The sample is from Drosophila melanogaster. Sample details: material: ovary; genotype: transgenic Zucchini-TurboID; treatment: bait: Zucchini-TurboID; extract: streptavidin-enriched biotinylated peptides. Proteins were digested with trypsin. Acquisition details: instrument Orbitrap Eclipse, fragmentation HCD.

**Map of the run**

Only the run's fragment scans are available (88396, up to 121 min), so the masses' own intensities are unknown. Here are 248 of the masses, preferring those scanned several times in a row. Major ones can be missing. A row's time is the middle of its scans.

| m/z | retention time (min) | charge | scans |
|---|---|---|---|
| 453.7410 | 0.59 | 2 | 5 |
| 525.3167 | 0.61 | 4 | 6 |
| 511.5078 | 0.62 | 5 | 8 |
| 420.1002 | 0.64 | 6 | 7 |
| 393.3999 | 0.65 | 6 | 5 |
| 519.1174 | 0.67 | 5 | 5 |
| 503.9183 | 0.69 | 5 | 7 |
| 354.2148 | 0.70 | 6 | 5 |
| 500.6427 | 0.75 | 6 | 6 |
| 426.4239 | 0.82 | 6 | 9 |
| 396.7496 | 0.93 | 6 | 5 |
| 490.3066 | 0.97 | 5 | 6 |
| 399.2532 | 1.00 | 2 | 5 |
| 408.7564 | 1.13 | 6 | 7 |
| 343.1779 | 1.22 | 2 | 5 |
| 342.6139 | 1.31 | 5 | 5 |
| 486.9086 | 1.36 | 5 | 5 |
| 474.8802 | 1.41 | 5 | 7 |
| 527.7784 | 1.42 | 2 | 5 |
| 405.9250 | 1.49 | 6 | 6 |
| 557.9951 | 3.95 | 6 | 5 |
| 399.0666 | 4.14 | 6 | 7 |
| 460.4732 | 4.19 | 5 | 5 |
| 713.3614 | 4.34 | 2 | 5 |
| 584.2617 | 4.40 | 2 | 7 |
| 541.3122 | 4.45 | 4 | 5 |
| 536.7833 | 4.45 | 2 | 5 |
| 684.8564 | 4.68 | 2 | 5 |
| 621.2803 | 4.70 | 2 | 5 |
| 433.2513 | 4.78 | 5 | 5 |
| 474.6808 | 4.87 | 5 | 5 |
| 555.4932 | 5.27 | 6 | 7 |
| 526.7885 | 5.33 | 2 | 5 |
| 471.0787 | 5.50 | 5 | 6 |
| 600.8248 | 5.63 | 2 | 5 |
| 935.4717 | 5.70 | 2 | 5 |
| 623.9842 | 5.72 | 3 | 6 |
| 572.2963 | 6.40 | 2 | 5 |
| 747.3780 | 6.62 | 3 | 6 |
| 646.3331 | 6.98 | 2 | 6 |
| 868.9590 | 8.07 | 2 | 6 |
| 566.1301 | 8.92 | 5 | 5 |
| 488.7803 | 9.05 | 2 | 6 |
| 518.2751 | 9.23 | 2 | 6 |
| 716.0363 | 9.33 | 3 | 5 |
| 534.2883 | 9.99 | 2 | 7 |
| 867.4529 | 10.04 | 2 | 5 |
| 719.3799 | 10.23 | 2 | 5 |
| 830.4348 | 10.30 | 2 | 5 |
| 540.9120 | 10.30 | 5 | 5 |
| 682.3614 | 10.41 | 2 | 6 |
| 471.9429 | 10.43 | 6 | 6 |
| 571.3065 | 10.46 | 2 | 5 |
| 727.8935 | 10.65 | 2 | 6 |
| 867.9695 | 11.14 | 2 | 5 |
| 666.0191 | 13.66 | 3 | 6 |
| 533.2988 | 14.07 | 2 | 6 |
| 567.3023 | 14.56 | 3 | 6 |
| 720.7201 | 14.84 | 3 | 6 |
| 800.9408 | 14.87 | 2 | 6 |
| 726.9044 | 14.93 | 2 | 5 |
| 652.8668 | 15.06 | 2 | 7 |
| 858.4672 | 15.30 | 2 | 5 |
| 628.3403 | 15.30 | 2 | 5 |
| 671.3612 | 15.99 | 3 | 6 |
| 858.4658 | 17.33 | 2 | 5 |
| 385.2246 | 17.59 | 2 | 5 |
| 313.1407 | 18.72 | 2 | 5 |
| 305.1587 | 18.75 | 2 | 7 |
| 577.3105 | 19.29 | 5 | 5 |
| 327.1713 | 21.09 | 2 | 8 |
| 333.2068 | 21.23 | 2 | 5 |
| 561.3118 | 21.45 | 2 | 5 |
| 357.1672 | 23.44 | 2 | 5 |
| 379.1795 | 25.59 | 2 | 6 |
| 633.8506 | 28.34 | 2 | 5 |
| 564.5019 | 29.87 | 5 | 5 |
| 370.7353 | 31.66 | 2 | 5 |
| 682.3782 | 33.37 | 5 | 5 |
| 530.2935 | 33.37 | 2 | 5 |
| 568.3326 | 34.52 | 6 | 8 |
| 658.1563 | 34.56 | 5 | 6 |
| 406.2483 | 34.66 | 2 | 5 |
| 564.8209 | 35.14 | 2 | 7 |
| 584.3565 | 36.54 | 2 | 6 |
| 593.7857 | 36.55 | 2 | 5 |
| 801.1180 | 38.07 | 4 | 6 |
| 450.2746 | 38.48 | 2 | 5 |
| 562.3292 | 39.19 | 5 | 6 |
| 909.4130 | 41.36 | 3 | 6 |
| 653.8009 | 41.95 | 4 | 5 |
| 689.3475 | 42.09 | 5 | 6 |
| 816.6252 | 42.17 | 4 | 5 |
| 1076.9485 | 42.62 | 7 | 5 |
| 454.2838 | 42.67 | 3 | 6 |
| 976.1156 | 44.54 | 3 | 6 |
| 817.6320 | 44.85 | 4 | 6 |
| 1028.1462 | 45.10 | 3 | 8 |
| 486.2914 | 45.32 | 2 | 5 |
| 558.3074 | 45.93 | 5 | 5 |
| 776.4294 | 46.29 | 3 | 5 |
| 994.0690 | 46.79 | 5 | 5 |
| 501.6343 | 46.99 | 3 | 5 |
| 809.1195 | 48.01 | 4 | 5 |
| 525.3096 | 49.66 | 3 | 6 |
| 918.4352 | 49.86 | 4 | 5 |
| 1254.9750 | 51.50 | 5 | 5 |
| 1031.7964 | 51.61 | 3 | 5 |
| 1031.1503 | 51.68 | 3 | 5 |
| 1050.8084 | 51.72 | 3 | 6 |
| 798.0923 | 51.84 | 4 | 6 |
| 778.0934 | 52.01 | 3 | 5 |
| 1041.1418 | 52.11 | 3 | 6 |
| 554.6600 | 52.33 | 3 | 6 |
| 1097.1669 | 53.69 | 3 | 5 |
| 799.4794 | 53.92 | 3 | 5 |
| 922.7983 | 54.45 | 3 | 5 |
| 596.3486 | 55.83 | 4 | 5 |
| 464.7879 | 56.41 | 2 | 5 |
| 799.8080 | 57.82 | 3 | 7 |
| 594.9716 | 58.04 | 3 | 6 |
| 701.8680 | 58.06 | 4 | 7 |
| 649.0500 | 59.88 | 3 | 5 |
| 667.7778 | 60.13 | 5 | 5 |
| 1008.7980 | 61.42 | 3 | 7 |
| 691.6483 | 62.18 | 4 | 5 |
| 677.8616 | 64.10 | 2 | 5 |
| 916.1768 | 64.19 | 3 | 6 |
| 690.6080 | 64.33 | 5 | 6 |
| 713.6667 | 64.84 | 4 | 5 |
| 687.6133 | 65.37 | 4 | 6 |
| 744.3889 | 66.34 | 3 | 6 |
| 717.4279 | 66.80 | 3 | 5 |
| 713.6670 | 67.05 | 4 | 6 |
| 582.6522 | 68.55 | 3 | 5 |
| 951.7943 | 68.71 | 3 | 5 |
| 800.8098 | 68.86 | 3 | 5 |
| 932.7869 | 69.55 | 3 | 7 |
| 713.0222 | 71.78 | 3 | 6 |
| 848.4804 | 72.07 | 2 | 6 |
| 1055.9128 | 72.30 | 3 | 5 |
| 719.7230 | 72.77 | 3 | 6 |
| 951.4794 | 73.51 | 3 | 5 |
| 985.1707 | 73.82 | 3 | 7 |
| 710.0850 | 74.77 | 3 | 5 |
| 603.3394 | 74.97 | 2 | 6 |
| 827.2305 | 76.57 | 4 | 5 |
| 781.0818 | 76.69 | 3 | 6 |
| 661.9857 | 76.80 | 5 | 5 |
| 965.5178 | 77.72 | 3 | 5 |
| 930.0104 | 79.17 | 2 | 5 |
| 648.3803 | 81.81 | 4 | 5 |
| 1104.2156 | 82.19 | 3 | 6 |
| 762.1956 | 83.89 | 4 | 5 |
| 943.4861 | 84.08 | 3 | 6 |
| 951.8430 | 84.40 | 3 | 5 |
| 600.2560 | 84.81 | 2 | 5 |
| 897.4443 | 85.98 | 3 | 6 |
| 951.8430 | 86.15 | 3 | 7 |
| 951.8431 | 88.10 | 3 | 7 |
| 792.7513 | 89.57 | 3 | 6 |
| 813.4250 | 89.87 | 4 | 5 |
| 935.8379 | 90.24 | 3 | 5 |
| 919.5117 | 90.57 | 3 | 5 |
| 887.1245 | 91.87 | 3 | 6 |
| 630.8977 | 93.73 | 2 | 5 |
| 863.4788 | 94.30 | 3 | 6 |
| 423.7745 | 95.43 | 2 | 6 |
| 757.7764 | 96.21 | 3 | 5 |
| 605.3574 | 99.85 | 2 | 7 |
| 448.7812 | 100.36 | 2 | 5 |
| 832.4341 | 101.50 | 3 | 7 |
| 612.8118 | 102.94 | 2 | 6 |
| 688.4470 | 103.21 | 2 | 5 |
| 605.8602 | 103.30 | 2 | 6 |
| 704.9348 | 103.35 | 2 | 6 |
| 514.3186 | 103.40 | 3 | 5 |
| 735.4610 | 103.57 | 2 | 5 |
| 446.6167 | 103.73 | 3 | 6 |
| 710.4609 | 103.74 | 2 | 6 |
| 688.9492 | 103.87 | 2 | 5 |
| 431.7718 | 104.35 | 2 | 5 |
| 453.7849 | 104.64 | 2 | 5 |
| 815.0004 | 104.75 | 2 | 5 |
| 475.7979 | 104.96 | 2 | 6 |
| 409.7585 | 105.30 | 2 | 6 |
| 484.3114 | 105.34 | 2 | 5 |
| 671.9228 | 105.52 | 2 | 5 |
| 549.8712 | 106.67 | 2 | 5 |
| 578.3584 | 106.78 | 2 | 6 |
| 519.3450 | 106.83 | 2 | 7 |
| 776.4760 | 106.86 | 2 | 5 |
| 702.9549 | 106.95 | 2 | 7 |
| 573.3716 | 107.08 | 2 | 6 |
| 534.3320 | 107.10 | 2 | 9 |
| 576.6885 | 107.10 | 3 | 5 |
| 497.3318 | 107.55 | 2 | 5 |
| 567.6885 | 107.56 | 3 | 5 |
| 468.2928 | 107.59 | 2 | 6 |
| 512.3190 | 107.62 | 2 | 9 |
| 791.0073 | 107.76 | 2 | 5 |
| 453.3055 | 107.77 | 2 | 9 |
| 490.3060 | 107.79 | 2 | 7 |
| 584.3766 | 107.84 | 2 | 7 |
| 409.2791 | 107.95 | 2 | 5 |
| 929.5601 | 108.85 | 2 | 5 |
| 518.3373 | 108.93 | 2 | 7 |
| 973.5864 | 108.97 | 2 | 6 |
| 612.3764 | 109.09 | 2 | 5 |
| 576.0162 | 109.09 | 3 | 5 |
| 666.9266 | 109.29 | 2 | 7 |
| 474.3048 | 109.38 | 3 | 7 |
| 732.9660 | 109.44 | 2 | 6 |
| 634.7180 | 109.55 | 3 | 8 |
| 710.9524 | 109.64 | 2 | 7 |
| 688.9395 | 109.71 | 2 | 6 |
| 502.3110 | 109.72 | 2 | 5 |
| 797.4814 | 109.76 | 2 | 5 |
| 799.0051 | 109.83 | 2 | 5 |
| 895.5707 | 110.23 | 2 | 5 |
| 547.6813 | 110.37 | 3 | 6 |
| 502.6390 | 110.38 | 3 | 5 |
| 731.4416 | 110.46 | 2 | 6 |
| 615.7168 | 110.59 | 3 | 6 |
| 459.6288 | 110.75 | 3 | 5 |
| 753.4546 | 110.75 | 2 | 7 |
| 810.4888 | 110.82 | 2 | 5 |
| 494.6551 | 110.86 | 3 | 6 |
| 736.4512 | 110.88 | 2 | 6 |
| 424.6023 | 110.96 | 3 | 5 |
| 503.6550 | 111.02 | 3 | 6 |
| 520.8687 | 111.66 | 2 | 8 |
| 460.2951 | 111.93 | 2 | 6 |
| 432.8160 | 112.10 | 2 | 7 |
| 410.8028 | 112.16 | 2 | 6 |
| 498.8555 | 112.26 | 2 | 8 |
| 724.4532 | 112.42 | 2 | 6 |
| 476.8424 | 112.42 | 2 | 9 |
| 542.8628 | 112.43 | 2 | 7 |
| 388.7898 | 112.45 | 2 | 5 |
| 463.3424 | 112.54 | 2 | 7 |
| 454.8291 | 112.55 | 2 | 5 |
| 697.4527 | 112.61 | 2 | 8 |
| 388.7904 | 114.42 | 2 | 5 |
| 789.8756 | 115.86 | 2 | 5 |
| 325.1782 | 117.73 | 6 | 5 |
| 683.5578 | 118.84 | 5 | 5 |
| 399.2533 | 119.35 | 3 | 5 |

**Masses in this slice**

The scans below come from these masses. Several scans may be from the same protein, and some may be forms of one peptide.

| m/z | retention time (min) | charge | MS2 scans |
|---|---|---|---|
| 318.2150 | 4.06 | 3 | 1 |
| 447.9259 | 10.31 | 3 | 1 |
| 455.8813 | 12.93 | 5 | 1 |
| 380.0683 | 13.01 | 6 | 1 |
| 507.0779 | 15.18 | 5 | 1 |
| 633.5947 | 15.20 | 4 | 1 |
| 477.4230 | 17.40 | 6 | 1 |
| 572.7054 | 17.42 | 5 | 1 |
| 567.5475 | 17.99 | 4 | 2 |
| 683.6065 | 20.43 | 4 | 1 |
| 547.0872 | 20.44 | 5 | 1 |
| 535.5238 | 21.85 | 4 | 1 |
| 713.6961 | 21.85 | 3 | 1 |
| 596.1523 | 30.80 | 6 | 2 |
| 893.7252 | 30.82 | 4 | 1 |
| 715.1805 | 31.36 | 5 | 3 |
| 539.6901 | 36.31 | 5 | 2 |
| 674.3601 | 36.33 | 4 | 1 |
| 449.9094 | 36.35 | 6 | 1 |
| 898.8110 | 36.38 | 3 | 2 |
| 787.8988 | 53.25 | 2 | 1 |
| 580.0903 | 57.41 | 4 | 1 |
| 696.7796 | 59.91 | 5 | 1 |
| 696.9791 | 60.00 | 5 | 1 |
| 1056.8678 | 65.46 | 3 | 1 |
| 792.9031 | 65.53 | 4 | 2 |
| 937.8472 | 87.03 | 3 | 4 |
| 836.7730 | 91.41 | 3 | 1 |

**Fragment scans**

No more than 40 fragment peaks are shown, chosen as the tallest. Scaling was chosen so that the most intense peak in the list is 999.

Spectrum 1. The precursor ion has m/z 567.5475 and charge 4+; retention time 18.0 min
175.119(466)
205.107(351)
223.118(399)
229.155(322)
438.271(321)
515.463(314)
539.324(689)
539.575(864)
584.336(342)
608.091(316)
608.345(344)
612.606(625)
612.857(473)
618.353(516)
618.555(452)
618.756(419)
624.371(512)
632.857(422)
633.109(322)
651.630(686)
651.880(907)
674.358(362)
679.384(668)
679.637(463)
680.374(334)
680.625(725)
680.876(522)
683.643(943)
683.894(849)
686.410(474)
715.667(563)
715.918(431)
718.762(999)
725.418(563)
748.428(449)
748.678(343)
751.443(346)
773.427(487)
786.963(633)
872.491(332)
Suggested sequence: NQQTTIEHKVDTFTSVYKK (0.60)
Source protein: Small ribosomal subunit protein eS7 (RpS7, Q9VA91), if the peptide is right
Peak identities: y3 = 438.271, y5 = 624.371, y6 = 725.418, y7 = 872.491

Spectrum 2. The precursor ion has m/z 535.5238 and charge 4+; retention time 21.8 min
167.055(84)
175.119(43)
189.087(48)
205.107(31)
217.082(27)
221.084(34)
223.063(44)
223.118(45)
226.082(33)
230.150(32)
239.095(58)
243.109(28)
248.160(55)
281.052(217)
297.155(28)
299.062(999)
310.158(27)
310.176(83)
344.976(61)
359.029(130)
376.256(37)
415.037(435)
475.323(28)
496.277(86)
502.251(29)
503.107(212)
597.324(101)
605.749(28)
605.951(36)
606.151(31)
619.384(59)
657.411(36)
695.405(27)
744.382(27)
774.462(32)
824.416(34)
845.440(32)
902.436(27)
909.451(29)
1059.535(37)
Suggested sequence: NQQTTIEHKVDTFTSVYK (0.90)
Source protein: Small ribosomal subunit protein eS7 (RpS7, Q9VA91)
Peak identities: b2-NH3 = 226.082, b2 = 243.109, y2 = 310.176, y4 = 496.277, y5 = 597.324, y7 = 845.440, y9 = 1059.535

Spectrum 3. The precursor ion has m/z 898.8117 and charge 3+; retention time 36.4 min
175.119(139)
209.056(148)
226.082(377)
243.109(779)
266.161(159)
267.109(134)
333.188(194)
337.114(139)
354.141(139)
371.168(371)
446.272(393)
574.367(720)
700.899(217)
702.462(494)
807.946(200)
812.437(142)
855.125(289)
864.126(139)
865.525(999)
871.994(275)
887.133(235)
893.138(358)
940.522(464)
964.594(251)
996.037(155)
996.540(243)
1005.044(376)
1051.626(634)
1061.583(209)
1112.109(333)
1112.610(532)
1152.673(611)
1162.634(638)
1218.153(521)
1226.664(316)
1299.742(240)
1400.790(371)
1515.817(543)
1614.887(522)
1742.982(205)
Compared with scan 2, this peptide measures about 555.35 Da heavier. Shared peaks include scan 2's b2. Shifted by that mass: that scan's y2 to 865.525 (y7 here), y4 to 1051.626 (y9 here), y5 to 1152.673 (y10 here), y7 to 1400.790 (y12 here), y9 to 1614.887 (y14 here).
Suggested sequence: NQQTTIEHKVDTFTSVYKKLTGR (0.99)
Source protein: Small ribosomal subunit protein eS7 (RpS7, Q9VA91)
Peak identities: y1 = 175.119, b2-NH3 = 226.082, b2 = 243.109, int. HK = 266.161, int. EH = 267.109, y3 = 333.188, b3-NH3 = 354.141, b3 = 371.168, y4 = 446.272, y5 = 574.367, y12++ = 700.899, y6 = 702.462, y14++ = 807.946, y7 = 865.525, y15++ = 871.994, prec-NH3+++ = 893.138, y16++ = 940.522, y8 = 964.594, y17-H2O++ = 996.037, y17-NH3++ = 996.540, y17++ = 1005.044, y9 = 1051.626, y18++ = 1061.583, y19++ = 1112.109, y19++ iso1 = 1112.610, y10 = 1152.673, y20++ = 1162.634, y21-NH3++ = 1218.153, y21++ = 1226.664, y11 = 1299.742, y12 = 1400.790, y13 = 1515.817, y14 = 1614.887, y15 = 1742.982

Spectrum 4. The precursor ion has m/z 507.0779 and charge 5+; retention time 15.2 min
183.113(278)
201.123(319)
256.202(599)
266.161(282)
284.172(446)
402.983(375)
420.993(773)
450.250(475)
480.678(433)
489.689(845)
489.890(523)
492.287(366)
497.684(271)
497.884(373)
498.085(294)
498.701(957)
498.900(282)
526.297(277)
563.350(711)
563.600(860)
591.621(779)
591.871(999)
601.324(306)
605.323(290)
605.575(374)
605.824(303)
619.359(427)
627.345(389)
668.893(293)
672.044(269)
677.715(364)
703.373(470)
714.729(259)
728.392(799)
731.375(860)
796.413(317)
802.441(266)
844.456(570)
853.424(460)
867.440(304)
Suggested sequence: LDGSQLVKVHLDKNQQTTIEHK (0.90)
Source protein: Small ribosomal subunit protein eS7 (RpS7, Q9VA91)
Peak identities: a2 = 201.123, y2-H2O = 266.161, y2 = 284.172, y4 = 526.297, y5 = 627.345, y17+++ = 677.715, y6 = 728.392, y13++ = 796.413, prec+++ = 844.456

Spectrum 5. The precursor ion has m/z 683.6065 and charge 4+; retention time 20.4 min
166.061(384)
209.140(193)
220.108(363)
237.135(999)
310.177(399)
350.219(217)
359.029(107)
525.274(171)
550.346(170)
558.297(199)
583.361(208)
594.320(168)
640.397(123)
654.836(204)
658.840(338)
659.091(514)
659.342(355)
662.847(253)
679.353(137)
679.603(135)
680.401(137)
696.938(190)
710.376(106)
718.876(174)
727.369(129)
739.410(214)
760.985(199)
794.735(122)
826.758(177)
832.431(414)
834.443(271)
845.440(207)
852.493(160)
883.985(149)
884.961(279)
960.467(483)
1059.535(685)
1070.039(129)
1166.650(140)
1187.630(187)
Against scan 2, this peptide measures about 592.33 Da heavier. Recurring here: that scan's y2, y7 and y9.
Suggested sequence: VHLDKNQQTTIEHKVDTFTSVYK (0.99)
Source protein: Small ribosomal subunit protein eS7 (RpS7, Q9VA91)
Peak identities: a2 = 209.140, b2 = 237.135, y2 = 310.177, b3 = 350.219, b14+++ = 558.297, y10++ = 594.320, y22++++ = 658.840, y22++++ iso1 = 659.091, y22++++ iso2 = 659.342, y11++ = 662.847, prec-NH3++++ = 679.353, prec-NH3++++ iso1 = 679.603, y12++ = 727.369, y20+++ = 794.735, y21+++ = 832.431, y14++ = 834.443, y7 = 845.440, y15++ = 884.961, y8 = 960.467, y9 = 1059.535, y18++ = 1070.039, y10 = 1187.630

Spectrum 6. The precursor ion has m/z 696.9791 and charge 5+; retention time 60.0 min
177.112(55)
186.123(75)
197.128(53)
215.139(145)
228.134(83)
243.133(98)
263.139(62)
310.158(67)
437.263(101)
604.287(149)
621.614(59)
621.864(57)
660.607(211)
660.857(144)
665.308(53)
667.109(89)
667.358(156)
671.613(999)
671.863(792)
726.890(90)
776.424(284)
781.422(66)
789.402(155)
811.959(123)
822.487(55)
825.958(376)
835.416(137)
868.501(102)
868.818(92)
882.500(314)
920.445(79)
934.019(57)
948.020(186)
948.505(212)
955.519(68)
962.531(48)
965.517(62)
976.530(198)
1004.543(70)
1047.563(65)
Suggested sequence: ELVQFMQPNQRLDLKAVALTHVLGLTGSSEGK isolated at M+1 (0.55)
Source protein: Protein HGH1 homolog (CG6073, Q9VBG6), if the peptide is right
Peak identities: y2-H2O = 186.123, a2 = 215.139, b2 = 243.133, y7 = 665.308, y15-NH3++ = 726.890, y16-NH3++ = 776.424, y9 = 835.416, y25+++ = 868.818, b23+++ = 882.500, y10 = 948.505, y11 = 1047.563

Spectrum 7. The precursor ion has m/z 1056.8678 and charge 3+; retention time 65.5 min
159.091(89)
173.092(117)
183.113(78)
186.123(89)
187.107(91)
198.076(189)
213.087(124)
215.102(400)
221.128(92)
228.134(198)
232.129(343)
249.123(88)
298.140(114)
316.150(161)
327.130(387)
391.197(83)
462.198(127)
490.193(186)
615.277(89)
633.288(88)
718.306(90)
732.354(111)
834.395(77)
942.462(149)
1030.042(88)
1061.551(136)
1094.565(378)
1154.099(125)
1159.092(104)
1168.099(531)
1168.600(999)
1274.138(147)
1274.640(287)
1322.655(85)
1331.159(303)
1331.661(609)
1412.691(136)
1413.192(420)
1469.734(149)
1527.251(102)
Suggested sequence: VDTFTSVYKKLTGRDVTFEFPDNYLNV (0.90)
Source protein: Small ribosomal subunit protein eS7 (RpS7, Q9VA91)
Peak identities: a2 = 187.107, b2 = 215.102, y2 = 232.129, b3-H2O = 298.140, b3 = 316.150, int. PDN = 327.130, int. NYL = 391.197, int. PDNY = 490.193, b6-H2O = 633.288, b7-H2O = 732.354, y7 = 834.395, b18++ = 1030.042, b19++ = 1094.565, b20-H2O++ = 1159.092, b20++ = 1168.099, b20++ iso1 = 1168.600, b22++ = 1274.138, b22++ iso1 = 1274.640, b23-NH3++ = 1322.655, b23++ = 1331.159, b23++ iso1 = 1331.661, b24++ = 1412.691, b24++ iso1 = 1413.192

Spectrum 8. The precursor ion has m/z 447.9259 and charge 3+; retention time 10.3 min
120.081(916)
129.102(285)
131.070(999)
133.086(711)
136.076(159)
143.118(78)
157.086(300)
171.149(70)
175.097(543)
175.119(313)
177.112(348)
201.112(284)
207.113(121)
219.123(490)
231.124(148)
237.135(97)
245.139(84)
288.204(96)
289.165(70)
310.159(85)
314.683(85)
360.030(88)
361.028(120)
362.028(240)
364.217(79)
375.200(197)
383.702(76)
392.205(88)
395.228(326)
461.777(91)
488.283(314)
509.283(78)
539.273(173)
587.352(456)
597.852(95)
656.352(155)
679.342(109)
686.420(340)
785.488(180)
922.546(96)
Suggested sequence: FSGKHVVVIAER (0.99)
Source protein: Small ribosomal subunit protein eS7 (RpS7, Q9VA91)
Peak identities: F immonium = 120.081, y1 = 175.119, a2 = 207.113, y3 = 375.200, y8++ = 461.777, y4 = 488.283, b5-H2O = 539.273, y5 = 587.352, y11++ = 597.852, b6 = 656.352, y6 = 686.420, y7 = 785.488, y8 = 922.546

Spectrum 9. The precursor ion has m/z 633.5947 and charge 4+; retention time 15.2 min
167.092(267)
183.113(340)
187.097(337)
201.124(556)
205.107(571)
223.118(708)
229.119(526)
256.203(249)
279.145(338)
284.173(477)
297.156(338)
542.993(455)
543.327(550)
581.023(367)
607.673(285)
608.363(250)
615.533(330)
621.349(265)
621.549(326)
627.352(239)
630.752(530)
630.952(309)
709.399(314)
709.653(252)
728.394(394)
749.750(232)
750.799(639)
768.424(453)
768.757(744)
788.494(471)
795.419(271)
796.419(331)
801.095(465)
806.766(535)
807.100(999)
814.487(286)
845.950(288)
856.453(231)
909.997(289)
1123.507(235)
Same neutral mass as scan 4, in a different charge state and at about the same time. The peaks in common include scan 4's y2, y5, y6 and y13++.
Suggested sequence: LDGSQLVKVHLDKNQQTTIEHK (0.90)
Source protein: Small ribosomal subunit protein eS7 (RpS7, Q9VA91)
Peak identities: a2 = 201.124, b2 = 229.119, y2 = 284.173, y5 = 627.352, y6 = 728.394, y20+++ = 768.424, y20+++ iso1 = 768.757, y13++ = 796.419, y21+++ = 806.766, y21+++ iso1 = 807.100, y14++ = 845.950, y7 = 856.453, y15++ = 909.997

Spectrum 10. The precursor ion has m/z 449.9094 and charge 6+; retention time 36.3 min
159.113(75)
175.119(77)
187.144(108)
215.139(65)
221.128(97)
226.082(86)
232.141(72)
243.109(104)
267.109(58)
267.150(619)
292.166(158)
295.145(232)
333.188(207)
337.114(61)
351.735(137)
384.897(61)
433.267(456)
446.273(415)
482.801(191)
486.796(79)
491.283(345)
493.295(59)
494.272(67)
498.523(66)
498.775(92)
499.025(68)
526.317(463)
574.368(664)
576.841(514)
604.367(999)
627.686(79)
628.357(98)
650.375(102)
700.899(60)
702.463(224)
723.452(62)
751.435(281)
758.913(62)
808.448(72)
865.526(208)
The same neutral mass as scan 3, in a different charge state and at about the same time. Recurring here: that scan's b2, y1, y3, y4, y5, y6, y7 and y12++.
Suggested sequence: NQQTTIEHKVDTFTSVYKKLTGR (0.99)
Source protein: Small ribosomal subunit protein eS7 (RpS7, Q9VA91)
Peak identities: y1 = 175.119, int. TI-CO = 187.144, int. TI = 215.139, b2-NH3 = 226.082, y2 = 232.141, b2 = 243.109, int. EH = 267.109, int. YK = 292.166, y3 = 333.188, y6++ = 351.735, y10+++ = 384.897, y7++ = 433.267, y4 = 446.273, y8++ = 482.801, int. EHKV = 494.272, y9++ = 526.317, y5 = 574.368, y10++ = 576.841, y11++ = 650.375, y12++ = 700.899, y6 = 702.463, y7 = 865.526

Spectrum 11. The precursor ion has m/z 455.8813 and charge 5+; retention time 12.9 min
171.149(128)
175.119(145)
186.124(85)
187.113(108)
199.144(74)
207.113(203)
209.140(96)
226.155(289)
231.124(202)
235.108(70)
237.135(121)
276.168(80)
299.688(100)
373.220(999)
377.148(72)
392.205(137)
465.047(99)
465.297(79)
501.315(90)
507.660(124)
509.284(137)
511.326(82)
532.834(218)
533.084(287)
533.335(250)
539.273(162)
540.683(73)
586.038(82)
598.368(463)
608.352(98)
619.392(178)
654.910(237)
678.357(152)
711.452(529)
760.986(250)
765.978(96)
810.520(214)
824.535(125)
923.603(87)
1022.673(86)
Suggested sequence: FSGKHVVVIAERKILPKPTR (0.99)
Source protein: Small ribosomal subunit protein eS7 (RpS7, Q9VA91)
Peak identities: int. VV-CO = 171.149, y1 = 175.119, int. GK = 186.124, y3++ = 187.113, int. VV = 199.144, a2 = 207.113, int. HV-CO = 209.140, int. PK = 226.155, b2 = 235.108, int. HV = 237.135, y2 = 276.168, y5++ = 299.688, y3 = 373.220, y4 = 501.315, y13+++ = 507.660, b5-H2O = 539.273, y14+++ = 540.683, y5 = 598.368, y10++ = 619.392, y11++ = 654.910, y6 = 711.452, y13++ = 760.986, y14++ = 810.520, y7 = 824.535

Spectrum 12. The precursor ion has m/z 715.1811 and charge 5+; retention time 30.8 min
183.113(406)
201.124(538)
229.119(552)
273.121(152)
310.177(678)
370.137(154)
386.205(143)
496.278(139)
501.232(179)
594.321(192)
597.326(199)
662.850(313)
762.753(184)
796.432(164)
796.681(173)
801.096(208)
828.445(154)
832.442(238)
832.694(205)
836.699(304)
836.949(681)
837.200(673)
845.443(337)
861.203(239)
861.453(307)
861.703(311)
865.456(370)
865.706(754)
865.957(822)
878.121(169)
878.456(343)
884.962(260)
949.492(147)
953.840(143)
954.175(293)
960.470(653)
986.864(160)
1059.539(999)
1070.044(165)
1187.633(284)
Against scan 5, the neutral mass is about 840.47 Da heavier. Recurring here: scan 5's y7, y8, y9, y10, y10++, y11++, y15++ and y18++.
Suggested sequence: LDGSQLVKVHLDKNQQTTIEHKVDTFTSVYK (0.99)
Source protein: Small ribosomal subunit protein eS7 (RpS7, Q9VA91)
Peak identities: a2 = 201.124, b2 = 229.119, int. GSQ = 273.121, y2 = 310.177, int. GSQL = 386.205, y4 = 496.278, b5 = 501.232, y10++ = 594.321, y5 = 597.326, y11++ = 662.850, y7 = 845.443, y22+++ = 878.121, y22+++ iso1 = 878.456, y15++ = 884.962, y24+++ = 953.840, y24+++ iso1 = 954.175, y8 = 960.470, y25+++ = 986.864, y9 = 1059.539, y18++ = 1070.044, y10 = 1187.633

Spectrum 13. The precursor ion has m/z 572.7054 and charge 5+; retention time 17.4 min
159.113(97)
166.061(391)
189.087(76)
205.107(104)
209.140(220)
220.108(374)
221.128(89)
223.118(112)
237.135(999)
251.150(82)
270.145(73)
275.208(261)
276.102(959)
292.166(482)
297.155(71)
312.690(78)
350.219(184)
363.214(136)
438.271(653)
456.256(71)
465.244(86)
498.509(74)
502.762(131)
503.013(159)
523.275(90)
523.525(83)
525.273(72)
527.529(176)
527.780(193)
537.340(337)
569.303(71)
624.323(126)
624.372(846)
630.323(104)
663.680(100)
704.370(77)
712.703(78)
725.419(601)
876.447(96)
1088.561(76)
Against scan 5, this peptide measures about 128.09 Da heavier. The peaks in common include that scan's b2 and b3. Moved by the same mass: scan 5's y2 to 438.271 (y3 here), y8 to 1088.561 (y9 here).
Suggested sequence: VHLDKNQQTTIEHKVDTFTSVYKK (0.90)
Source protein: Small ribosomal subunit protein eS7 (RpS7, Q9VA91)
Peak identities: int. TS = 189.087, a2 = 209.140, b2 = 237.135, int. HL = 251.150, y2 = 275.208, int. YK = 292.166, y5++ = 312.690, b3 = 350.219, y6++ = 363.214, y3 = 438.271, b4 = 465.244, y4 = 537.340, prec-NH3^5 = 569.303, y5 = 624.372, b12++ = 704.370, y6 = 725.419, y9 = 1088.561

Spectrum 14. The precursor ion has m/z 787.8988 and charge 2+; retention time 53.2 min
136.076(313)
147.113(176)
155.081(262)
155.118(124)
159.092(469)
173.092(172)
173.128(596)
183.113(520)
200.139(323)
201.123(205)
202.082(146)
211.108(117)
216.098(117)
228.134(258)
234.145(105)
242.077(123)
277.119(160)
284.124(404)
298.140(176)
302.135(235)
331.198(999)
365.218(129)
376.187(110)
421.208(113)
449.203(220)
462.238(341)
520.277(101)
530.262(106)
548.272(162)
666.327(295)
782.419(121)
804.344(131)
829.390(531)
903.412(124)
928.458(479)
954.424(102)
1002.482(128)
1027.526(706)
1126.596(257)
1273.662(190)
Suggested sequence: ATEFVVVYGFMPSK (0.99)
Source protein: Eukaryotic translation initiation factor 2A (eIF2A, Q9VNX8)
Peak identities: Y immonium = 136.076, y1 = 147.113, b2-H2O = 155.081, b2 = 173.092, y2 = 234.145, int. EF = 277.119, b3-H2O = 284.124, b3 = 302.135, y3 = 331.198, int. EFV = 376.187, a4 = 421.208, b4 = 449.203, y4 = 462.238, a5 = 520.277, b5-H2O = 530.262, b5 = 548.272, y6 = 666.327, y7 = 829.390, y8 = 928.458, y9 = 1027.526, y10 = 1126.596, y11 = 1273.662

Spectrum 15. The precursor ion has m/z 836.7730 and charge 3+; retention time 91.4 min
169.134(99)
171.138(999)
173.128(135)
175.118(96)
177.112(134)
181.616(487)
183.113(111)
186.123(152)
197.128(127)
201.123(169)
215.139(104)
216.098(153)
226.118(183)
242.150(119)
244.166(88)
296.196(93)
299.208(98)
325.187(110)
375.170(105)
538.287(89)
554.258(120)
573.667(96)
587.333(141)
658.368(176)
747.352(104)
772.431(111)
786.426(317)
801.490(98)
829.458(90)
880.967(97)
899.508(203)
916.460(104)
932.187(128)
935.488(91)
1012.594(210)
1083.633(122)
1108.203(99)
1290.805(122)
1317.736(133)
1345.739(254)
Suggested sequence: no peptide assigned

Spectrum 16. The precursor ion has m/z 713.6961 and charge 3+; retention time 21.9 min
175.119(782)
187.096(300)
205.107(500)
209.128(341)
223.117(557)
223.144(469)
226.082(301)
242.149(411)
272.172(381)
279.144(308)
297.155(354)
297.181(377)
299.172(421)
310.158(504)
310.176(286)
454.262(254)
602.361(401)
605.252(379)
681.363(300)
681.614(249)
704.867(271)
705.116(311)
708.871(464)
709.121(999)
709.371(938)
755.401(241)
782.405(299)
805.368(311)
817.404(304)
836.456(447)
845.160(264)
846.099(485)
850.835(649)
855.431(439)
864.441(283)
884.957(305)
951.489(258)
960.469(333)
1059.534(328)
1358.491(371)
Against scan 3, this peptide measures about 555.35 Da lighter. Shifted by that mass, divided by the ion's charge: scan 3's y7 to 310.176 (y2 here), y13 to 960.469 (y8 here), y14 to 1059.534 (y9 here), y20++ to 884.957 (y15++ here).
Suggested sequence: NQQTTIEHKVDTFTSVYK (0.90)
Source protein: Small ribosomal subunit protein eS7 (RpS7, Q9VA91)
Peak identities: b2-NH3 = 226.082, y5++ = 299.172, y2 = 310.176, y15++ = 884.957, y8 = 960.469, y9 = 1059.534

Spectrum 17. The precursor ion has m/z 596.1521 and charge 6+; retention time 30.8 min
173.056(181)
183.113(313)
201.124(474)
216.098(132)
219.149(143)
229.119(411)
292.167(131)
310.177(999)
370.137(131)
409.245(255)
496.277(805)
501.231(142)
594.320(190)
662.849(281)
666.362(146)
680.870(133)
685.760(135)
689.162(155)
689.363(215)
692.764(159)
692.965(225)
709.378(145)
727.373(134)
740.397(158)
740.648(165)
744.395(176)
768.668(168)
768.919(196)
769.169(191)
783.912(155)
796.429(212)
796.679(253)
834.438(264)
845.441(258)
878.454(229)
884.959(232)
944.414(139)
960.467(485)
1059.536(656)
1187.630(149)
The same neutral mass as scan 12, at another charge and at about the same time. Recurring here: that scan's y4, y7, y8, y9, y10, y10++, y11++ and y15++.
Suggested sequence: LDGSQLVKVHLDKNQQTTIEHKVDTFTSVYK (0.99)
Source protein: Small ribosomal subunit protein eS7 (RpS7, Q9VA91)
Peak identities: int. DG = 173.056, a2 = 201.124, int. SQ = 216.098, b2 = 229.119, y2-H2O = 292.167, y2 = 310.177, y3 = 409.245, y4 = 496.277, b5 = 501.231, y10++ = 594.320, y11++ = 662.849, y12++ = 727.373, y6 = 744.395, y13++ = 783.912, y14++ = 834.438, y7 = 845.441, y15++ = 884.959, y8 = 960.467, y9 = 1059.536, y10 = 1187.630

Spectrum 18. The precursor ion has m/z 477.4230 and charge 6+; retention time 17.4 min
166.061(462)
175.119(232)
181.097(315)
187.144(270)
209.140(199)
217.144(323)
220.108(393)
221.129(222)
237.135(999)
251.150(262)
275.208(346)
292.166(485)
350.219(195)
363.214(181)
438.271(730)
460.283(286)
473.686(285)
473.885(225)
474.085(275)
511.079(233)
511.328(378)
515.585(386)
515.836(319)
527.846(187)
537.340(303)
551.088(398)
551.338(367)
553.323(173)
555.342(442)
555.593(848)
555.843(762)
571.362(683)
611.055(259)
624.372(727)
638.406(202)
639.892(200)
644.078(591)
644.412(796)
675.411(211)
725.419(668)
Same neutral mass as scan 13, at another charge and at about the same time. Shared peaks include scan 13's b2, b3, y2, y3, y4, y5, y6 and y6++.
Suggested sequence: VHLDKNQQTTIEHKVDTFTSVYKK (0.90)
Source protein: Small ribosomal subunit protein eS7 (RpS7, Q9VA91)
Peak identities: a2 = 209.140, b2 = 237.135, y2 = 275.208, b3 = 350.219, y6++ = 363.214, y3 = 438.271, y4 = 537.340, y5 = 624.372, y6 = 725.419

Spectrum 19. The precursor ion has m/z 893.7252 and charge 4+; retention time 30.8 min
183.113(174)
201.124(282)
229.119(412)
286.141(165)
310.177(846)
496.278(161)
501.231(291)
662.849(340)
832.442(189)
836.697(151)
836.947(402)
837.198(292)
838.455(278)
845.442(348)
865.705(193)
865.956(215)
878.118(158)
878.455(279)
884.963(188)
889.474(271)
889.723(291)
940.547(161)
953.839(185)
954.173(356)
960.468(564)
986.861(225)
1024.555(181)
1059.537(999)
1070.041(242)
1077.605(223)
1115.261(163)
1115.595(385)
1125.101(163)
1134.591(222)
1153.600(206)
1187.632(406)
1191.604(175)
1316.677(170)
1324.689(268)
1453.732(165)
Same neutral mass as scan 12, at another charge and at about the same time. The peaks in common include that scan's y9, y10, y11++, y15++, y18++, y22+++, y24+++ and y25+++.
Suggested sequence: LDGSQLVKVHLDKNQQTTIEHKVDTFTSVYK (0.99)
Source protein: Small ribosomal subunit protein eS7 (RpS7, Q9VA91)
Peak identities: a2 = 201.124, b2 = 229.119, b3 = 286.141, y2 = 310.177, y4 = 496.278, b5 = 501.231, y11++ = 662.849, y29++++ = 836.697, y29++++ iso1 = 836.947, y29++++ iso2 = 837.198, b15++ = 838.455, y7 = 845.442, y22+++ = 878.118, y22+++ iso1 = 878.455, y15++ = 884.963, prec-NH3++++ = 889.474, prec-NH3++++ iso1 = 889.723, b9 = 940.547, y24+++ = 953.839, y24+++ iso1 = 954.173, y8 = 960.468, y25+++ = 986.861, y26+++ = 1024.555, y9 = 1059.537, y18++ = 1070.041, b10 = 1077.605, y29+++ = 1115.261, b20-H2O++ = 1115.595, y30+++ = 1153.600, y10 = 1187.632, y20++ = 1191.604, y22++ = 1316.677, y11 = 1324.689, y12 = 1453.732

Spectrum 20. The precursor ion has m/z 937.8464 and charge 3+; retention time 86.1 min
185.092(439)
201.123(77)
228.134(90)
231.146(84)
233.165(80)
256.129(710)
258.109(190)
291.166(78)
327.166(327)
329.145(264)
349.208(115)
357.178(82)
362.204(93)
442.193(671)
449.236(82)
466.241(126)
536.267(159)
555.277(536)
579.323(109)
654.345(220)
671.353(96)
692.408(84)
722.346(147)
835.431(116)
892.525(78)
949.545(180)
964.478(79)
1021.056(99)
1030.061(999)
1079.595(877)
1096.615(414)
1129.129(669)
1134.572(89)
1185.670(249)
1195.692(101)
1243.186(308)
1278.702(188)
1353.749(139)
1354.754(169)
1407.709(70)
Suggested sequence: [Acetyl]-AAAADLVVPTLAIRSSVAVELWSSAGSK (0.99)
Source protein: Eukaryotic translation initiation factor 2A (eIF2A, Q9VNX8)
Peak identities: b2 = 185.092, a3 = 228.134, b3 = 256.129, int. AAD = 258.109, y3 = 291.166, b4 = 327.166, int. AAAD = 329.145, y4 = 362.204, b5 = 442.193, y5 = 449.236, y6 = 536.267, b6 = 555.277, b7 = 654.345, y7 = 722.346, y8 = 835.431, y9 = 964.478, y20-H2O++ = 1021.056, y20++ = 1030.061, y21++ = 1079.595, y22++ = 1129.129, y11 = 1134.572, y23++ = 1185.670, y24++ = 1243.186, y25++ = 1278.702, y14 = 1407.709

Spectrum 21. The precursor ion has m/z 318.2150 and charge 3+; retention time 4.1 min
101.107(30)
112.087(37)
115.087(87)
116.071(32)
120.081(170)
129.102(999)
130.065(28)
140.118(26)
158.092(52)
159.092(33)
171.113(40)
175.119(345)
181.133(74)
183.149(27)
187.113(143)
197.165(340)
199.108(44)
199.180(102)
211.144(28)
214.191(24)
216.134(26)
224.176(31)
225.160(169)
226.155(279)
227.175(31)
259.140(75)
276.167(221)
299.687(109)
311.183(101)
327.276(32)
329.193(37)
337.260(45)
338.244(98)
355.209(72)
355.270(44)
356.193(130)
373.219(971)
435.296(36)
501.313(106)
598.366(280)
Against scan 11, this peptide measures about 1322.75 Da lighter. The peaks in common include scan 11's y1, y2, y3, y3++, y4, y5 and y5++.
Suggested sequence: KILPKPTR (0.99)
Source protein: Small ribosomal subunit protein eS7 (RpS7, Q9VA91)
Peak identities: a1 = 101.107, R-NH3 immonium = 112.087, y1-NH3 = 158.092, int. PT-CO = 171.113, y1 = 175.119, int. LP-CO = 183.149, y3++ = 187.113, int. PT = 199.108, int. IL-CO = 199.180, int. LP = 211.144, a2 = 214.191, b2-H2O = 224.176, b2-NH3 = 225.160, int. PK = 226.155, int. IL = 227.175, y2-NH3 = 259.140, y2 = 276.167, y5++ = 299.687, a3 = 327.276, b3-H2O = 337.260, b3-NH3 = 338.244, y3-H2O = 355.209, b3 = 355.270, y3-NH3 = 356.193, y3 = 373.219, b4-NH3 = 435.296, y4 = 501.313, y5 = 598.366

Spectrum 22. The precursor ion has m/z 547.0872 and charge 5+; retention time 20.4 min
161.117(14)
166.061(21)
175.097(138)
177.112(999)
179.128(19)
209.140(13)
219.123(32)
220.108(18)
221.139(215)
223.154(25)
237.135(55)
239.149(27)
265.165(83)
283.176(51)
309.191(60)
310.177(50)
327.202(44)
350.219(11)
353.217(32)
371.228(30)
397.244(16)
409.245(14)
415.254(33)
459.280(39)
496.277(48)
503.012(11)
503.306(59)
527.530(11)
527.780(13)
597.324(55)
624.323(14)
Same neutral mass as scan 5, in a different charge state and at about the same time. Recurring here: that scan's b2, b3 and y2.
Suggested sequence: VHLDKNQQTTIEHKVDTFTSVYK (0.90)
Source protein: Small ribosomal subunit protein eS7 (RpS7, Q9VA91)
Peak identities: a2 = 209.140, b2-H2O = 219.123, b2 = 237.135, y2 = 310.177, b3 = 350.219, y3 = 409.245, y4 = 496.277, y5 = 597.324

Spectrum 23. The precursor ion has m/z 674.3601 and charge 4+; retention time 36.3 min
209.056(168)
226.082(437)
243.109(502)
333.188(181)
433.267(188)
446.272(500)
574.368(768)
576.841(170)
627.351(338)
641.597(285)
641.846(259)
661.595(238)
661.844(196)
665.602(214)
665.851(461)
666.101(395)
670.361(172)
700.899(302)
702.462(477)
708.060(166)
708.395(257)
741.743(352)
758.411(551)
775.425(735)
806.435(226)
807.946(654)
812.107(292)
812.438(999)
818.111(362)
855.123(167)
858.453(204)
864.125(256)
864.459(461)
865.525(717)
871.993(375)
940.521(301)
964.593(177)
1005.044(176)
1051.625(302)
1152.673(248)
Same neutral mass as scan 10, in a different charge state and at about the same time. The peaks in common include scan 10's y3, y4, y5, y6, y7, y7++, y10++ and y12++.
Suggested sequence: NQQTTIEHKVDTFTSVYKKLTGR (0.99)
Source protein: Small ribosomal subunit protein eS7 (RpS7, Q9VA91)
Peak identities: b2-NH3 = 226.082, b2 = 243.109, y3 = 333.188, y7++ = 433.267, y4 = 446.272, y5 = 574.368, y10++ = 576.841, y16+++ = 627.351, y17+++ = 670.361, y12++ = 700.899, y6 = 702.462, y18+++ = 708.060, y18+++ iso1 = 708.395, y19+++ = 741.743, y13++ = 758.411, y20+++ = 775.425, y14++ = 807.946, y21+++ = 818.111, y7 = 865.525, y15++ = 871.993, y16++ = 940.521, y8 = 964.593, y17++ = 1005.044, y9 = 1051.625, y10 = 1152.673

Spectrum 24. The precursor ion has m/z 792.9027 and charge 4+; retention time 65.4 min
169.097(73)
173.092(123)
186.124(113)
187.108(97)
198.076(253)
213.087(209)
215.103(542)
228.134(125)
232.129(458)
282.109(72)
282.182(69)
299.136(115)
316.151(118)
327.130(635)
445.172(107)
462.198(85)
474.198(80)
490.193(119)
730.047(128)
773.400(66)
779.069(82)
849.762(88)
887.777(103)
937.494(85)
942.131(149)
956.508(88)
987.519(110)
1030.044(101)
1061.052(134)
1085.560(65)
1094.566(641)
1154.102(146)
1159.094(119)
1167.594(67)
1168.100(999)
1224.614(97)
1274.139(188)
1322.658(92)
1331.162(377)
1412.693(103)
The same neutral mass as scan 7, in a different charge state and at about the same time. Shared peaks include that scan's b3, b18++, b19++, b20++, b22++, b23++, b24++ and y2.
Suggested sequence: VDTFTSVYKKLTGRDVTFEFPDNYLNV (0.90)
Source protein: Small ribosomal subunit protein eS7 (RpS7, Q9VA91)
Peak identities: a2 = 187.108, int. PD = 213.087, b2 = 215.103, int. LN = 228.134, y2 = 232.129, b3 = 316.151, int. PDN = 327.130, int. FPDN = 474.198, int. PDNY = 490.193, b19+++ = 730.047, b20+++ = 779.069, b22+++ = 849.762, b23+++ = 887.777, b24+++ = 942.131, b17++ = 956.508, b18++ = 1030.044, b19-H2O++ = 1085.560, b19++ = 1094.566, b20-H2O++ = 1159.094, b20++ = 1168.100, b22++ = 1274.139, b23-NH3++ = 1322.658, b23++ = 1331.162, b24++ = 1412.693

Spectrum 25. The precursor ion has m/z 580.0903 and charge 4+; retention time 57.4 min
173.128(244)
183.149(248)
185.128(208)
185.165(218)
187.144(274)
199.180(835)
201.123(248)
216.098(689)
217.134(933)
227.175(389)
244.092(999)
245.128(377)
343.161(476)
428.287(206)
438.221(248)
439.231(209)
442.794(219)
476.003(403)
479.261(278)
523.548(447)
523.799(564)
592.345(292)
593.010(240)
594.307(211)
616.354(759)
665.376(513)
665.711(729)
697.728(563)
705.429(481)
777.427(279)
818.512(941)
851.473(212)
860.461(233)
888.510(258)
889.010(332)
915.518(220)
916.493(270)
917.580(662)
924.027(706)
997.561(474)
Suggested sequence: LLPFASFEGSVVRRGGTIGILK (0.60)
Source protein: Protein HGH1 homolog (CG6073, Q9VBG6), if the peptide is right
Peak identities: y3++ = 187.144, a2 = 199.180, int. GGT = 216.098, b2 = 227.175, y20++++ = 523.548, y20++++ iso1 = 523.799, y18+++ = 616.354, y19+++ = 665.376, y19+++ iso1 = 665.711, y20+++ = 697.728, y17++ = 888.510, y17++ iso1 = 889.010, y18-NH3++ = 915.518, y18++ = 924.027, y19++ = 997.561

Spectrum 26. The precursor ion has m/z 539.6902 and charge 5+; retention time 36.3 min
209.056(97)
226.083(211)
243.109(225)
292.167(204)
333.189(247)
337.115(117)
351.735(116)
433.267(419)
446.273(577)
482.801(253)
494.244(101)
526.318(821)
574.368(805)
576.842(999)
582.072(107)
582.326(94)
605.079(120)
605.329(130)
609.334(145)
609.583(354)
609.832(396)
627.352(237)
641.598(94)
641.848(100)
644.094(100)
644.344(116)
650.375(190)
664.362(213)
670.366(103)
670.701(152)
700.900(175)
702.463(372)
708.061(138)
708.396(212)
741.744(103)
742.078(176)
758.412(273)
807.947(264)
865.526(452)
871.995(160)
The same neutral mass as scan 3, at another charge and at about the same time. Shared peaks include that scan's y3, y4, y5, y6, y7, y12++, y14++ and y15++.
Suggested sequence: NQQTTIEHKVDTFTSVYKKLTGR (0.99)
Source protein: Small ribosomal subunit protein eS7 (RpS7, Q9VA91)
Peak identities: b2-NH3 = 226.083, b2 = 243.109, int. YK = 292.167, y3 = 333.189, y6++ = 351.735, y7++ = 433.267, y4 = 446.273, y8++ = 482.801, y9++ = 526.318, y5 = 574.368, y10++ = 576.842, y16+++ = 627.352, y11++ = 650.375, y17+++ = 670.366, y17+++ iso1 = 670.701, y12++ = 700.900, y6 = 702.463, y18+++ = 708.061, y18+++ iso1 = 708.396, y19+++ = 741.744, y19+++ iso1 = 742.078, y13++ = 758.412, y14++ = 807.947, y7 = 865.526, y15++ = 871.995

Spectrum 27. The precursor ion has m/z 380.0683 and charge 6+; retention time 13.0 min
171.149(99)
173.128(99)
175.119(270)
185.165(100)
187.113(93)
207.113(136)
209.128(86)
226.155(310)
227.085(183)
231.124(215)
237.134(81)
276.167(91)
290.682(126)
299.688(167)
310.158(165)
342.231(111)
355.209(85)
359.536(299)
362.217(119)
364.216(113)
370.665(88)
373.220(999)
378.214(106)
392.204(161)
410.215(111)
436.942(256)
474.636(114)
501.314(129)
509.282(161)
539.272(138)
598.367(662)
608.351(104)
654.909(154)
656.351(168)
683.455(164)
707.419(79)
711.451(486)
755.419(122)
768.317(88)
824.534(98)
Same neutral mass as scan 11, at another charge and at about the same time. Recurring here: scan 11's y3, y3++, y4, y5, y5++, y6, y7 and y11++.
Suggested sequence: FSGKHVVVIAERKILPKPTR (0.99)
Source protein: Small ribosomal subunit protein eS7 (RpS7, Q9VA91)
Peak identities: y1 = 175.119, y3++ = 187.113, a2 = 207.113, int. PK = 226.155, int. HV = 237.134, y2 = 276.167, y5-H2O++ = 290.682, y5++ = 299.688, y3-H2O = 355.209, y3 = 373.220, b7++ = 378.214, int. SGKH = 410.215, y11+++ = 436.942, y12+++ = 474.636, y4 = 501.314, b5-H2O = 539.272, y5 = 598.367, y11++ = 654.909, b6 = 656.351, y6 = 711.451, b7 = 755.419, y7 = 824.534

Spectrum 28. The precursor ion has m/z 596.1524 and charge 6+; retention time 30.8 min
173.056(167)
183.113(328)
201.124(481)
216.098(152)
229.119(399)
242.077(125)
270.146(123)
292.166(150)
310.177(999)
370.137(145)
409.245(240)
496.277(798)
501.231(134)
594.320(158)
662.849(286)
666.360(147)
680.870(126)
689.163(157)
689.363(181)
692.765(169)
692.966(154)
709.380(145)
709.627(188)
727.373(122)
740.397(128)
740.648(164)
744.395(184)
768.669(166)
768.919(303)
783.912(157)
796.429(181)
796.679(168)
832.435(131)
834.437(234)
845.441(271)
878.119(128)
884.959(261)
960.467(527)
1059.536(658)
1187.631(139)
The same neutral mass as scan 19, in a different charge state and at about the same time. Recurring here: scan 19's y4, y7, y8, y9, y10, y11++, y15++ and y22+++.
Suggested sequence: LDGSQLVKVHLDKNQQTTIEHKVDTFTSVYK (0.99)
Source protein: Small ribosomal subunit protein eS7 (RpS7, Q9VA91)
Peak identities: int. DG = 173.056, a2 = 201.124, int. SQ = 216.098, b2 = 229.119, y2-H2O = 292.166, y2 = 310.177, y3 = 409.245, y4 = 496.277, b5 = 501.231, y10++ = 594.320, y11++ = 662.849, y12++ = 727.373, y6 = 744.395, y13++ = 783.912, y21+++ = 832.435, y14++ = 834.437, y7 = 845.441, y22+++ = 878.119, y15++ = 884.959, y8 = 960.467, y9 = 1059.536, y10 = 1187.631

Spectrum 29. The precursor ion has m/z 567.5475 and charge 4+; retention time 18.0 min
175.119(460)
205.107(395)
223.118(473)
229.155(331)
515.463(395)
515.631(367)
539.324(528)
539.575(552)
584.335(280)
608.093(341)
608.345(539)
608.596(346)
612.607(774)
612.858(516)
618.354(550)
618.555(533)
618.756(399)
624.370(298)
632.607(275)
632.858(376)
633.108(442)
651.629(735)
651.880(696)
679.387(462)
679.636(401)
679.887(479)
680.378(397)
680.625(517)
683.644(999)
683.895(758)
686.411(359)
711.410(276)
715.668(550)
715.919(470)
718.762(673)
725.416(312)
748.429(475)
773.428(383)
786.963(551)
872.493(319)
Against scan 3, this peptide measures about 427.25 Da lighter. Shifted by that mass: scan 3's y9 to 624.370 (y5 here), y10 to 725.416 (y6 here), y11 to 872.493 (y7 here).
Suggested sequence: NQQTTIEHKVDTFTSVYKK (0.60)
Source protein: Small ribosomal subunit protein eS7 (RpS7, Q9VA91), if the peptide is right
Peak identities: y5 = 624.370, y6 = 725.416, y7 = 872.493

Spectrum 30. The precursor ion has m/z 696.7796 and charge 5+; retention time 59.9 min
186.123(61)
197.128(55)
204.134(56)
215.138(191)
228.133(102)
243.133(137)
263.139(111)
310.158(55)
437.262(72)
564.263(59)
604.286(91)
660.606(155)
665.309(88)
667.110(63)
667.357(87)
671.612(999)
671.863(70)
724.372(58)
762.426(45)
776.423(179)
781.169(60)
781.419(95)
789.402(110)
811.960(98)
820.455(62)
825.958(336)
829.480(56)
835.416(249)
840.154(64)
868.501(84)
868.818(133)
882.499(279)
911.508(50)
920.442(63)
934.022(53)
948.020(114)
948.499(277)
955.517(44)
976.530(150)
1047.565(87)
Suggested sequence: ELVQFMQPNQRLDLKAVALTHVLGLTGSSEGK (0.90)
Source protein: Protein HGH1 homolog (CG6073, Q9VBG6)
Peak identities: y2-H2O = 186.123, y2 = 204.134, a2 = 215.138, b2 = 243.133, y6 = 564.263, y7 = 665.309, int. PNQRLD = 724.372, y16-NH3++ = 776.423, y17++ = 820.455, y9 = 835.416, y25+++ = 868.818, b23+++ = 882.499, y26+++ = 911.508, y10 = 948.499, y11 = 1047.565

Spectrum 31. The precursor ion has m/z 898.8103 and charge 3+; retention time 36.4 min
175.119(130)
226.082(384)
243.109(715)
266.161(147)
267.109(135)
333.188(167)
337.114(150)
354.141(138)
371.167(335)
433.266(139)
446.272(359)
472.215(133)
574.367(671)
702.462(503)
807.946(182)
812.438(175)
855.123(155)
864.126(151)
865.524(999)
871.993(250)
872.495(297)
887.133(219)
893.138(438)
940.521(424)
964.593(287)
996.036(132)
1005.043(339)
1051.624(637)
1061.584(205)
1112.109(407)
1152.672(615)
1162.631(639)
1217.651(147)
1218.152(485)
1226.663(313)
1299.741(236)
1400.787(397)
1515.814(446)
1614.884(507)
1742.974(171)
The same neutral mass as scan 23, at another charge and at about the same time. The peaks in common include that scan's y7++, y8, y9, y10, y14++, y15++, y16++ and y17++.
Suggested sequence: NQQTTIEHKVDTFTSVYKKLTGR (0.99)
Source protein: Small ribosomal subunit protein eS7 (RpS7, Q9VA91)
Peak identities: y1 = 175.119, b2-NH3 = 226.082, b2 = 243.109, int. HK = 266.161, int. EH = 267.109, y3 = 333.188, b3-NH3 = 354.141, b3 = 371.167, y7++ = 433.266, y4 = 446.272, b4 = 472.215, y5 = 574.367, y6 = 702.462, y14++ = 807.946, y7 = 865.524, y15++ = 871.993, y15++ iso1 = 872.495, prec-NH3+++ = 893.138, y16++ = 940.521, y8 = 964.593, y17-H2O++ = 996.036, y17++ = 1005.043, y9 = 1051.624, y18++ = 1061.584, y19++ = 1112.109, y10 = 1152.672, y20++ = 1162.631, y21-H2O++ = 1217.651, y21-NH3++ = 1218.152, y21++ = 1226.663, y11 = 1299.741, y12 = 1400.787, y13 = 1515.814, y14 = 1614.884, y15 = 1742.974

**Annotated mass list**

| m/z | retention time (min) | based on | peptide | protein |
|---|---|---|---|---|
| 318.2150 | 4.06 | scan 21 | KILPKPTR | RpS7 |
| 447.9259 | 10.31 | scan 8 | FSGKHVVVIAER | RpS7 |
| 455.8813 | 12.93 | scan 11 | FSGKHVVVIAERKILPKPTR | RpS7 |
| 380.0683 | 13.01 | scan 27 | FSGKHVVVIAERKILPKPTR | RpS7 |
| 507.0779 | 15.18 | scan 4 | LDGSQLVKVHLDKNQQTTIEHK | RpS7 |
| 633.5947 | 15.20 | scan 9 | LDGSQLVKVHLDKNQQTTIEHK | RpS7 |
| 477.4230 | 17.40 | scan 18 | VHLDKNQQTTIEHKVDTFTSVYKK | RpS7 |
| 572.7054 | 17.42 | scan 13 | VHLDKNQQTTIEHKVDTFTSVYKK | RpS7 |
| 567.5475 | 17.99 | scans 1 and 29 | NQQTTIEHKVDTFTSVYKK (uncertain) | RpS7, if the peptide is right |
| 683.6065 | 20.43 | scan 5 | VHLDKNQQTTIEHKVDTFTSVYK | RpS7 |
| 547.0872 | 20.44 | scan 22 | VHLDKNQQTTIEHKVDTFTSVYK | RpS7 |
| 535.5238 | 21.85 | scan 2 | NQQTTIEHKVDTFTSVYK | RpS7 |
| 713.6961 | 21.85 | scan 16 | NQQTTIEHKVDTFTSVYK | RpS7 |
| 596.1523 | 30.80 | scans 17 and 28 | LDGSQLVKVHLDKNQQTTIEHKVDTFTSVYK | RpS7 |
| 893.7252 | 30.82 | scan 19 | LDGSQLVKVHLDKNQQTTIEHKVDTFTSVYK | RpS7 |
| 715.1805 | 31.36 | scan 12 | LDGSQLVKVHLDKNQQTTIEHKVDTFTSVYK | RpS7 |
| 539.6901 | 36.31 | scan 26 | NQQTTIEHKVDTFTSVYKKLTGR | RpS7 |
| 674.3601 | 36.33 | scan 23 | NQQTTIEHKVDTFTSVYKKLTGR | RpS7 |
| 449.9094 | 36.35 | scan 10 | NQQTTIEHKVDTFTSVYKKLTGR | RpS7 |
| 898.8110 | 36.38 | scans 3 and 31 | NQQTTIEHKVDTFTSVYKKLTGR | RpS7 |
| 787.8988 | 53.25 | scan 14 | ATEFVVVYGFMPSK | eIF2A |
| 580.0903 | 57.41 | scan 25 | LLPFASFEGSVVRRGGTIGILK (uncertain) | CG6073, if the peptide is right |
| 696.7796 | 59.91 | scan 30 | ELVQFMQPNQRLDLKAVALTHVLGLTGSSEGK | CG6073 |
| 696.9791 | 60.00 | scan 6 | ELVQFMQPNQRLDLKAVALTHVLGLTGSSEGK isolated at M+1 (uncertain) | CG6073, if the peptide is right |
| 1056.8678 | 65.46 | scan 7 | VDTFTSVYKKLTGRDVTFEFPDNYLNV | RpS7 |
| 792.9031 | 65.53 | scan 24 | VDTFTSVYKKLTGRDVTFEFPDNYLNV | RpS7 |
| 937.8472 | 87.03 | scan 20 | [Acetyl]-AAAADLVVPTLAIRSSVAVELWSSAGSK | eIF2A |
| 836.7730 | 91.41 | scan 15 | unknown | - |

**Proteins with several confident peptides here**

- Scans 2, 3, 4, 5, 7, 8, 9, 10, 11, 12, 13, 16, 17, 18, 19, 21, 22, 23, 24, 26, 27, 28 and 31: 10 peptides of Small ribosomal subunit protein eS7 (RpS7, Q9VA91). These scans cover residues 85-104 and 146-194 of its 194 residues. Scans 1 and 29 may belong here too.
- Scans 14 and 20: 2 peptides of Eukaryotic translation initiation factor 2A (eIF2A, Q9VNX8). These scans cover residues 2-29 and 301-314 of its 638 residues.